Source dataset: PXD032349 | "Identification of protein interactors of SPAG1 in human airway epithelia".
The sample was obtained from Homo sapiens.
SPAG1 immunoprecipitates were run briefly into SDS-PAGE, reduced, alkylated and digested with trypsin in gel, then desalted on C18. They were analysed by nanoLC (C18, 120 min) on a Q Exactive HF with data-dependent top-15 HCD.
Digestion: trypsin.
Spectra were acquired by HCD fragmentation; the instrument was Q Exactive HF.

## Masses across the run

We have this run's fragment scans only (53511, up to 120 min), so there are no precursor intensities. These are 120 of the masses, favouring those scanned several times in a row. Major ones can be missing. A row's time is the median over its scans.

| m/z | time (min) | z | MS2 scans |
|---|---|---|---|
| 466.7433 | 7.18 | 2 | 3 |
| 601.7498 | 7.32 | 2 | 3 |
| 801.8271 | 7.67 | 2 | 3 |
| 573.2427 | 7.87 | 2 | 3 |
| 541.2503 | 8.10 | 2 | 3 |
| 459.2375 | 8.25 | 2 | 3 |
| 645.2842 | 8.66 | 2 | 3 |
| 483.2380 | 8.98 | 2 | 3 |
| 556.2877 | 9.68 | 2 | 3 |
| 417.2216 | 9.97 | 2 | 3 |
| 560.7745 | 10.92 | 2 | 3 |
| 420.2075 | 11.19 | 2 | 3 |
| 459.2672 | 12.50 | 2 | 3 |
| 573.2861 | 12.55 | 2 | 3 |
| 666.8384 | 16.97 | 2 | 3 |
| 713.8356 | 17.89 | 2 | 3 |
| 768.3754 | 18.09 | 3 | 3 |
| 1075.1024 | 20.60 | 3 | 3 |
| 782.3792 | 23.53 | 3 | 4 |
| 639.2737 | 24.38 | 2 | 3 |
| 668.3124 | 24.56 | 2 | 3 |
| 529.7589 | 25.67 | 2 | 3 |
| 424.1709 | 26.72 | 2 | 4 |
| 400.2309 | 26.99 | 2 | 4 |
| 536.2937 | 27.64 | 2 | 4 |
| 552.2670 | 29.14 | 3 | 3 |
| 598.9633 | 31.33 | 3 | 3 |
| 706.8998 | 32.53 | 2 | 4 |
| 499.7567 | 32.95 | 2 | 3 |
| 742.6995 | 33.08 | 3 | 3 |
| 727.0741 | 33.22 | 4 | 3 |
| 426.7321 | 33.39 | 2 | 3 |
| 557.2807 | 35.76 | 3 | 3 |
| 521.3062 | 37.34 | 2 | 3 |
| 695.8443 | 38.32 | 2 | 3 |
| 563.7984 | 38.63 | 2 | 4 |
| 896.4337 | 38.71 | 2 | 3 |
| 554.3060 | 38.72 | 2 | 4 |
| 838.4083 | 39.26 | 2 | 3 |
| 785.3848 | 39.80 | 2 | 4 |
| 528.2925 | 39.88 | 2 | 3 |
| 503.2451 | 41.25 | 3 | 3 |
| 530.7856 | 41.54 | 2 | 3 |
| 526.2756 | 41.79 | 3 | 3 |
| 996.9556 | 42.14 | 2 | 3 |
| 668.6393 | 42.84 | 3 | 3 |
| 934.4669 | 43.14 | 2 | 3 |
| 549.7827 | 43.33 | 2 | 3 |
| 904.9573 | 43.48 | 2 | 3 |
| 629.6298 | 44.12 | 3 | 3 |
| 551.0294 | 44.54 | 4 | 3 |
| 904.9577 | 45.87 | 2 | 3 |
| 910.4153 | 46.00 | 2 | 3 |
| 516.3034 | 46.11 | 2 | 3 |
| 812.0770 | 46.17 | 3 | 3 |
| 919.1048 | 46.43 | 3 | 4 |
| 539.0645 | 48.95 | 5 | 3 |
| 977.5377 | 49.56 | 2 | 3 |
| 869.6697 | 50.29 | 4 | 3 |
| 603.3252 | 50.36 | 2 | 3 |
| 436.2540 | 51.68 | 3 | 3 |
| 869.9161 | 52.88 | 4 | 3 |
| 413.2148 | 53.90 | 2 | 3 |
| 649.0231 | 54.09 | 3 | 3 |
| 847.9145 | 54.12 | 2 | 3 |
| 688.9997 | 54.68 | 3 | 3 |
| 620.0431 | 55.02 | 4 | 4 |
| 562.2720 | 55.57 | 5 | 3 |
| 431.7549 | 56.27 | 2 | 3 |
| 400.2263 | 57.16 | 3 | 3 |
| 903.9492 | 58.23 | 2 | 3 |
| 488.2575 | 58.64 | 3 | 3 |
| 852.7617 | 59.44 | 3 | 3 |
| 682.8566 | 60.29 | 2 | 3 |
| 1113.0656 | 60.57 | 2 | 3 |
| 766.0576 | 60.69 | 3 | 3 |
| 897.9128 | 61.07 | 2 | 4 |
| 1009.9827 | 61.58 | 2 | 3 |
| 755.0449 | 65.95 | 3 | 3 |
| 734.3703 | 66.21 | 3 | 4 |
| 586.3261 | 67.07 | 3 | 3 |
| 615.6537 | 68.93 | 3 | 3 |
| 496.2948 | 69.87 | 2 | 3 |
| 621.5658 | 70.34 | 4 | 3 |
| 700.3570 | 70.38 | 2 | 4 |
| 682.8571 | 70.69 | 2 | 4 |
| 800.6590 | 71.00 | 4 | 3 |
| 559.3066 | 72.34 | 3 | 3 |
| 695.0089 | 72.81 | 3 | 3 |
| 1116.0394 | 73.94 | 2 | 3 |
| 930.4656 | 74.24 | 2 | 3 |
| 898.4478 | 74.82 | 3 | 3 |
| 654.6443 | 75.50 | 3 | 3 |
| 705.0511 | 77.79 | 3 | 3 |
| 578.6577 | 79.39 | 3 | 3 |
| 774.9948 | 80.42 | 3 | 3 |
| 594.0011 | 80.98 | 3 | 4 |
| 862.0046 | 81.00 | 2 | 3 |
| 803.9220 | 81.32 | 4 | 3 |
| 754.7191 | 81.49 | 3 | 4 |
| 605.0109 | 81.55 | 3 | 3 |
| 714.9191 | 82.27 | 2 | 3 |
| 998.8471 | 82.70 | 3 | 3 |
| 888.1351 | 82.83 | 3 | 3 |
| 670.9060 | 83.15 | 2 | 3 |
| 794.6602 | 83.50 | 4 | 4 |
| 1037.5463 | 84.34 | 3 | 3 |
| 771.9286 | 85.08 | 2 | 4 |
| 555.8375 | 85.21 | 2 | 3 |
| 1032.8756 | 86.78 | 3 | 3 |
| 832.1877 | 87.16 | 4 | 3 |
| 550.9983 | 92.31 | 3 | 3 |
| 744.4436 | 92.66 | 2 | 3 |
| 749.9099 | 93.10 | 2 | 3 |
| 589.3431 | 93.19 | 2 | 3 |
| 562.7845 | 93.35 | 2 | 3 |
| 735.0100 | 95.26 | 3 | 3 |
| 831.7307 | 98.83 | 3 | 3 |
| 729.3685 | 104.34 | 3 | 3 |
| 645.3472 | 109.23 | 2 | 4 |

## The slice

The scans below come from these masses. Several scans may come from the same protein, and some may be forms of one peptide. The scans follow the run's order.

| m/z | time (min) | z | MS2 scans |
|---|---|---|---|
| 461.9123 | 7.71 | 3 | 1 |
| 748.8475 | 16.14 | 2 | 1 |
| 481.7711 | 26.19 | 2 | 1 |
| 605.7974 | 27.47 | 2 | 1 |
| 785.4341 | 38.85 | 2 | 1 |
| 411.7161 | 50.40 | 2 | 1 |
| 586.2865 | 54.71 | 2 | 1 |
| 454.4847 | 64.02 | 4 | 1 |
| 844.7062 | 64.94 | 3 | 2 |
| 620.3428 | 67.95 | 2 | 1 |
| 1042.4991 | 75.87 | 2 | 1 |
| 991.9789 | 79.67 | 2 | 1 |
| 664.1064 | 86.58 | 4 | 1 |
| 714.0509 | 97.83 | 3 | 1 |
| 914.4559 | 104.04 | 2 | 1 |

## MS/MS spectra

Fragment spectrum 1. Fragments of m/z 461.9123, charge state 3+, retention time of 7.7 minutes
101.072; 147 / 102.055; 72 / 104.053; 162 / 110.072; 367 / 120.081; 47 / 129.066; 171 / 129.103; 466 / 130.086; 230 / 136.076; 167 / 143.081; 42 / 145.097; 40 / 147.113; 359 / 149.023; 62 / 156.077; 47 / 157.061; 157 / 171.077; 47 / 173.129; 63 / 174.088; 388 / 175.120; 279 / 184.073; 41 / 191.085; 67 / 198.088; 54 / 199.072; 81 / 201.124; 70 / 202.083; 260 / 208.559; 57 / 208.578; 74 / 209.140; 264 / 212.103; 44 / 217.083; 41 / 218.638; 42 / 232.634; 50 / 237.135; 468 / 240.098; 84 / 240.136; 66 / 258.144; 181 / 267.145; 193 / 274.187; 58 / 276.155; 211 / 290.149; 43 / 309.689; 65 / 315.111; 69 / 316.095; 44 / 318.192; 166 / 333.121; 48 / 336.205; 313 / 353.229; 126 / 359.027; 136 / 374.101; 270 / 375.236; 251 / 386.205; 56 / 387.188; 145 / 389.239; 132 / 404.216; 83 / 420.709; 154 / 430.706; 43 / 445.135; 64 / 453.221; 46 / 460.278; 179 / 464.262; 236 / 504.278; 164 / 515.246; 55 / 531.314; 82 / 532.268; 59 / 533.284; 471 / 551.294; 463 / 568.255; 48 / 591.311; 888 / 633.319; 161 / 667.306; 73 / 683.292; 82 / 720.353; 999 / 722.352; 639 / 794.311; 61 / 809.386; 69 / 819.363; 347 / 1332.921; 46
Best candidate: HVVQSISTQQEK
Estimated confidence: very high, 99%
Labelled peaks: 101.072 Imm-Q, 102.055 Imm-E, 110.072 Imm-H, 129.103 y1-H2O, 130.086 y1-NH3, 147.113 y1, 173.129 int(SI-CO), 201.124 int(SI), 209.140 a2, 232.634 b4++, 237.135 b2, 258.144 y2-H2O, 267.145 b5-H2O++, 276.155 y2, 318.192 b3-H2O, 336.205 b3, 386.205 y3-H2O, 387.188 y3-NH3, 404.216 y3, 464.262 b4, 515.246 y4-NH3, 532.268 y4, 533.284 b5-H2O, 551.294 b5, 633.319 y5, 720.353 y6

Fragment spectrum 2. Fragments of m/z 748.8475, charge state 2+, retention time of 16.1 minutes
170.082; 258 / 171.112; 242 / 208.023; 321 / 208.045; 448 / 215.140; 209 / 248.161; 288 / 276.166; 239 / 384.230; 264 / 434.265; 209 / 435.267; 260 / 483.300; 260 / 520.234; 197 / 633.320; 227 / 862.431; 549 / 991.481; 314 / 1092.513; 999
Best candidate: VASM[Oxidation]TETQIDETR
Estimated confidence: very high, 99%
Labelled peaks: 171.112 b2, 276.166 y2, 520.234 y4, 633.320 y5, 862.431 y7, 1092.513 y9

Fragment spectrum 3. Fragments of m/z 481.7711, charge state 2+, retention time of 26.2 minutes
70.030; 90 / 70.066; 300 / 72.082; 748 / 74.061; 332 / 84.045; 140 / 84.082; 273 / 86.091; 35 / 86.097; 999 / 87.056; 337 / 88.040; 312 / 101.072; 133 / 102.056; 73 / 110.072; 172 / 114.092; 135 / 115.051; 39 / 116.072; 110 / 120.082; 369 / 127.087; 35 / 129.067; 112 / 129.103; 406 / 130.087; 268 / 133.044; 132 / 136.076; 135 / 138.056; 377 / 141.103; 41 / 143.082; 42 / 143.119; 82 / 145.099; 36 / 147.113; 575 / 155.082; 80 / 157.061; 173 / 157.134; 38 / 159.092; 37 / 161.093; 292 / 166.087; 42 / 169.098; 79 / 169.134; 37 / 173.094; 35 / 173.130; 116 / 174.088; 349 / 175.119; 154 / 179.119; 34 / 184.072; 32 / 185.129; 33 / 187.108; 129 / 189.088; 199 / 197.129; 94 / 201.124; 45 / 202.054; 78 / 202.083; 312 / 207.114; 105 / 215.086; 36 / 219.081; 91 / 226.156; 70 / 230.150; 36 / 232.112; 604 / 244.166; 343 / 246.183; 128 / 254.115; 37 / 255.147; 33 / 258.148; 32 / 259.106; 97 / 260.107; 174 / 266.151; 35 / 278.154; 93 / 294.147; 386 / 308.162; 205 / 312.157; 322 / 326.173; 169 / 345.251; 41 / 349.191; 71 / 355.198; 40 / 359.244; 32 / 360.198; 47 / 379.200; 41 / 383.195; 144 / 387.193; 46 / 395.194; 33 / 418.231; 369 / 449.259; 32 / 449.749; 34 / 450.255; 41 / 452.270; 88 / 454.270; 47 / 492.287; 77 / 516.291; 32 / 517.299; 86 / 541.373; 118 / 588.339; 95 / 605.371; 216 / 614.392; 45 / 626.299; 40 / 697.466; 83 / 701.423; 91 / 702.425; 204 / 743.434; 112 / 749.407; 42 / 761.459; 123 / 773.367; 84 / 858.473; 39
Best candidate: NSGVLM[Oxidation]VVK
Estimated confidence: very high, 99%
Labelled peaks: 72.082 Imm-V, 84.082 Imm-K-NH3, 86.097 Imm-L/I, 87.056 a1, 129.103 y1-H2O, 130.087 y1-NH3, 147.113 y1, 174.088 a2, 184.072 b2-H2O, 202.083 b2, 246.183 y2, 259.106 b3, 345.251 y3, 360.198 int(VLM[Oxidation]), 492.287 y4, 541.373 y5-CH4SO, 605.371 y5, 697.466 y7-CH4SO, 761.459 y7

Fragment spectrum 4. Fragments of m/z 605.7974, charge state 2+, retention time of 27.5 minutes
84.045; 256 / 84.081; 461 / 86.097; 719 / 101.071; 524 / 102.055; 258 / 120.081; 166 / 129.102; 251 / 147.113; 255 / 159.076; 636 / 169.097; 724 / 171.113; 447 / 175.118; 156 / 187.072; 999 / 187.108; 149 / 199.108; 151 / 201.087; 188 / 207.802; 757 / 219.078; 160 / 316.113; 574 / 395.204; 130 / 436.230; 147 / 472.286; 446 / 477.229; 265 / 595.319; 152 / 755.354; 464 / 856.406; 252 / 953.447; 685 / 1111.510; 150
Best candidate: VSAPTC[Carbamidomethyl]SIYGR
Estimated confidence: very high, 99%
Labelled peaks: 86.097 Imm-L/I, 169.097 b2-H2O, 175.118 y1, 187.108 b2, 395.204 y3, 477.229 y8++, 595.319 y5, 755.354 y6, 856.406 y7, 953.447 y8, 1111.510 y10

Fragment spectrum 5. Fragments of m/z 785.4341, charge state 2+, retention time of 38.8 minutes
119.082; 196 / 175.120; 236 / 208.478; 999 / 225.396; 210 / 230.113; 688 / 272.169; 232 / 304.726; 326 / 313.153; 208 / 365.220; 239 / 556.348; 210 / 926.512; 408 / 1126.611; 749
Best candidate: TQTISLGQGQGPIAAK
Estimated confidence: high, 90%
Labelled peaks: 230.113 b2, 313.153 b3-H2O, 556.348 y6, 926.512 y10, 1126.611 y12

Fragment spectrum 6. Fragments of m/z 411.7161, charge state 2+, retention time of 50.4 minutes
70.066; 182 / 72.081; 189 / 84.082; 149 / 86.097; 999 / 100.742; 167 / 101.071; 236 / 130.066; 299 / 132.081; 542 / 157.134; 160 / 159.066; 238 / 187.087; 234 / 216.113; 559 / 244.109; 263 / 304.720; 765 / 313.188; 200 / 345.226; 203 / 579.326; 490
Best candidate: GWSFGIR
Estimated confidence: high, 85%
Lower-ranked matches: anything else [very low, 15%]
Labelled peaks: 86.097 Imm-L/I, 216.113 a2, 244.109 b2, 345.226 y3, 579.326 y5

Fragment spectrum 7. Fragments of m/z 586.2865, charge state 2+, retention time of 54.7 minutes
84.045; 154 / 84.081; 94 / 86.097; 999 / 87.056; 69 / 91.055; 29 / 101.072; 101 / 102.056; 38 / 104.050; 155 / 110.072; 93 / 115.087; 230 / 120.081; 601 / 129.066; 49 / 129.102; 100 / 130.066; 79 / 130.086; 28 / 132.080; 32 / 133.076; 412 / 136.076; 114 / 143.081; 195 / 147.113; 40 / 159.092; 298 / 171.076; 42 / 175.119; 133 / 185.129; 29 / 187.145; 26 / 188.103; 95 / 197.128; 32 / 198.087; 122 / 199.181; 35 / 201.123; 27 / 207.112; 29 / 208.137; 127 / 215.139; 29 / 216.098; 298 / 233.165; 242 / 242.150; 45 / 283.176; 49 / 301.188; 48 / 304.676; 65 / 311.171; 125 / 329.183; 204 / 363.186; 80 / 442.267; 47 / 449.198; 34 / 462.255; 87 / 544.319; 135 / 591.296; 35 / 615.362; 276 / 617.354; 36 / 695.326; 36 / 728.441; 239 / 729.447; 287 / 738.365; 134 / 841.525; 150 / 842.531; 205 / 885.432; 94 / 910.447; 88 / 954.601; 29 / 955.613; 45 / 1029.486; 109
Best candidate: AAGSFFEDLSK
Estimated confidence: very high, 99%
Labelled peaks: 84.045 Imm-E-H2O, 84.081 Imm-K-NH3, 86.097 Imm-L/I, 102.056 Imm-E, 115.087 a2, 120.081 Imm-F, 129.102 y1-H2O, 130.086 y1-NH3, 143.081 b2, 147.113 y1, 198.087 int(AGS-H2O), 216.098 int(AGS), 462.255 y4, 591.296 y5, 738.365 y6, 885.432 y7, 1029.486 y9

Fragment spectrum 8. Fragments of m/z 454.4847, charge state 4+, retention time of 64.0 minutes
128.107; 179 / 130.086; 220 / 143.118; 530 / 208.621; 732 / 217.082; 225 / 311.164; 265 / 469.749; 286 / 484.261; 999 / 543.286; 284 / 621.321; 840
Best candidate: AVTTDELFGFIHHATR
Estimated confidence: high, 90%
Labelled peaks: 143.118 a2, 217.082 int(TD), 311.164 y5++, 469.749 y8++, 484.261 y4, 543.286 y9++, 621.321 y5

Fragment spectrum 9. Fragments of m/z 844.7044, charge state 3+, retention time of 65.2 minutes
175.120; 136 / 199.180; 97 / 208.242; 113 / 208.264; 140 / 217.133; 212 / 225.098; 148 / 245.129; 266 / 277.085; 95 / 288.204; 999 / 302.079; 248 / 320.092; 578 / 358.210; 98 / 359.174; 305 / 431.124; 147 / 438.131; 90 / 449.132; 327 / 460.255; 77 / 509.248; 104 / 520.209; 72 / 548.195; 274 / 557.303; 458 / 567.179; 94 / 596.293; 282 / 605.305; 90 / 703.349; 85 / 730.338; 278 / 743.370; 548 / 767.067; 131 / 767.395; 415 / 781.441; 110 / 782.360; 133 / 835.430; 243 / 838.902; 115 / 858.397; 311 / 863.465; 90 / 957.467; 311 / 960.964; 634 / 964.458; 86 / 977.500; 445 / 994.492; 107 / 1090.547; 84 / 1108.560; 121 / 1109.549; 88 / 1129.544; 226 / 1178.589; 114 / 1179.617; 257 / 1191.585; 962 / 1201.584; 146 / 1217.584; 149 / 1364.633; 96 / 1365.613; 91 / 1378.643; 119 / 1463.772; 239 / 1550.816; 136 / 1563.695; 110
Best candidate: DGM[Oxidation]EYPFIGEGEPHVDGEPGDLR
Estimated confidence: very high, 99%
Labelled peaks: 175.120 y1, 217.133 int(PF-CO), 245.129 int(PF), 277.085 int(M[Oxidation]E), 288.204 y2, 302.079 b3-H2O, 320.092 b3, 358.210 int(PFI), 431.124 b4-H2O, 449.132 b4, 460.255 y4, 557.303 y5, 596.293 y11++, 743.370 y7, 782.360 y15++, 838.902 y16++, 858.397 y8, 957.467 y9, 960.964 y18++, 1191.585 y11, 1563.695 y15

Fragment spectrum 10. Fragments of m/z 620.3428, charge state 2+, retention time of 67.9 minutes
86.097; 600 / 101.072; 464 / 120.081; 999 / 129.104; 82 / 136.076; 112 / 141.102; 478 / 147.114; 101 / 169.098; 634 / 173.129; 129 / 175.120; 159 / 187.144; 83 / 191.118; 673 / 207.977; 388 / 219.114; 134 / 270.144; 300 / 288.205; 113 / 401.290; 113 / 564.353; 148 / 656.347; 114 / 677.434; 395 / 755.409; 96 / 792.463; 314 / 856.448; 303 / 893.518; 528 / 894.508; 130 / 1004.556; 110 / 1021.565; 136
Best candidate: AFQTDLYLLR
Estimated confidence: very high, 99%
Labelled peaks: 86.097 Imm-L/I, 101.072 Imm-Q, 120.081 Imm-F, 136.076 Imm-Y, 175.120 y1, 191.118 a2, 219.114 b2, 288.205 y2, 401.290 y3, 564.353 y4, 677.434 y5, 792.463 y6, 893.518 y7, 1004.556 y8-NH3, 1021.565 y8

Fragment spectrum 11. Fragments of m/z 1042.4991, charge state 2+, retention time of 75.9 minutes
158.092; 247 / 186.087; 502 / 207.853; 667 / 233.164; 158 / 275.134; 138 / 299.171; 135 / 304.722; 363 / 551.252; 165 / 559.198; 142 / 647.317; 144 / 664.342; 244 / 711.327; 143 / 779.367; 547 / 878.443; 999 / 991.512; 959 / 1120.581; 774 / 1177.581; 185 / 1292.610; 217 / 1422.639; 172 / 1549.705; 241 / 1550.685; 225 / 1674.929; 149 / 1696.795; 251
Best candidate: none found

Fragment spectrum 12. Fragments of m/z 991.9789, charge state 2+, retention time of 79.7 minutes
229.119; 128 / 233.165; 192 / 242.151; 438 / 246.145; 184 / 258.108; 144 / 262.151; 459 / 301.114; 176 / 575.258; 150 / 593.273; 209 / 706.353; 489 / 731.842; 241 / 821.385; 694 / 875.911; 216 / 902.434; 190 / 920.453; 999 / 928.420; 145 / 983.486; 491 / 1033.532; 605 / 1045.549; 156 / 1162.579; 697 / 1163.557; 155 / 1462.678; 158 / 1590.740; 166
Best candidate: GNRNRTQHPTDANATSSR
Estimated confidence: low, 60%
Lower-ranked matches: anything else [low, 40%]
Labelled peaks: 262.151 y2, 301.114 int(DAN), 706.353 y7, 731.842 b13++, 821.385 y8, 1162.579 b10, 1462.678 b13

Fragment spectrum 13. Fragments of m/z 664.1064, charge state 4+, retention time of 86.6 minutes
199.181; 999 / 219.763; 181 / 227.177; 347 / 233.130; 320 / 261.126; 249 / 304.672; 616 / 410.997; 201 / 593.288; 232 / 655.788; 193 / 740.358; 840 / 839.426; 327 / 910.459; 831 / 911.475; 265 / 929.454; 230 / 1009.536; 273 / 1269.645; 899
Best candidate: LLTPGFHYDVLKPYVAVFTESTR
Estimated confidence: high, 90%
Labelled peaks: 199.181 a2, 227.177 b2, 233.130 int(PY-CO), 261.126 int(PY), 593.288 y5, 740.358 y6, 839.426 y7, 910.459 y8, 911.475 b8-H2O, 1009.536 y9, 1269.645 y11

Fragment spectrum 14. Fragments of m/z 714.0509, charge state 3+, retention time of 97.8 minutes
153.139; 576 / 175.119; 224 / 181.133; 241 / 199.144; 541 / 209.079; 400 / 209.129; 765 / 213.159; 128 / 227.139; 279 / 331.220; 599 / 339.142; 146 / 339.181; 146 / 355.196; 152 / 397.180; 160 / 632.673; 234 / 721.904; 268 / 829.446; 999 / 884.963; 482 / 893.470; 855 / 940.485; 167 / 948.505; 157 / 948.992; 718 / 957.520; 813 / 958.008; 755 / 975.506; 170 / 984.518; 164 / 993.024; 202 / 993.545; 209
Best candidate: none found

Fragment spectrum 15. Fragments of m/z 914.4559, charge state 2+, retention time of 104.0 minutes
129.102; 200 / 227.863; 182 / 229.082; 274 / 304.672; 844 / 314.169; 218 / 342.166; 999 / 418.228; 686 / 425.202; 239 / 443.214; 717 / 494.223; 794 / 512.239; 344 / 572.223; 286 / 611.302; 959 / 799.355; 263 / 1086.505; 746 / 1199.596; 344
Best candidate: [Acetyl]-ADLTSVLTSVM[Oxidation]FSPSSK
Estimated confidence: high, 90%
Labelled peaks: 129.102 y1-H2O, 229.082 b2, 314.169 a3, 342.166 b3, 418.228 y4, 425.202 b4-H2O, 443.214 b4, 512.239 b5-H2O, 611.302 b6-H2O, 1086.505 y10, 1199.596 y11

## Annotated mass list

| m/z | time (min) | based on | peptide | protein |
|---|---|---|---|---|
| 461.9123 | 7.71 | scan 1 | HVVQSISTQQEK | ATP5PB |
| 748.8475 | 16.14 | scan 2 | VASM[Oxidation]TETQIDETR | DNAH3 |
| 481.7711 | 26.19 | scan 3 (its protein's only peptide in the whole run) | NSGVLM[Oxidation]VVK | CMC1 (rests on one peptide) |
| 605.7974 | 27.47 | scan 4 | VSAPTC[Carbamidomethyl]SIYGR | CIMAP1B |
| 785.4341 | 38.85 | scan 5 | TQTISLGQGQGPIAAK | DNAH3 |
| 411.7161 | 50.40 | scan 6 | GWSFGIR | CIMAP1B |
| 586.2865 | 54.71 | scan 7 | AAGSFFEDLSK | CIMAP1B |
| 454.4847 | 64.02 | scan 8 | AVTTDELFGFIHHATR | DNAH11 |
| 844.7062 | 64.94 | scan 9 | DGM[Oxidation]EYPFIGEGEPHVDGEPGDLR | DNAJB11 |
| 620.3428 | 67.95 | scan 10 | AFQTDLYLLR | BBS1 |
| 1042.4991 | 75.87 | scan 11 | not assigned | - |
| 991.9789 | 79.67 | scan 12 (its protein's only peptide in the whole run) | GNRNRTQHPTDANATSSR (uncertain) | KIF18B, if the peptide is right (rests on one peptide) |
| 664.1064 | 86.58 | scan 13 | LLTPGFHYDVLKPYVAVFTESTR | CYP4B1 |
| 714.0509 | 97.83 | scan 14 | not assigned | - |
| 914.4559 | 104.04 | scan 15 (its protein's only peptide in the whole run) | [Acetyl]-ADLTSVLTSVM[Oxidation]FSPSSK | MSI2 (rests on one peptide) |

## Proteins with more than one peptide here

- Scans 2 and 5: 2 peptides of Dynein axonemal heavy chain 3 (DNAH3, Q8TD57). These scans cover residues 3279-3291 and 3549-3564 of its 4116 residues.
- Scans 4, 6 and 7: 3 peptides of Ciliary microtubule associated protein 1B (CIMAP1B, A8MYP8). These scans cover residues 158-168, 170-180 and 233-239 of its 253 residues.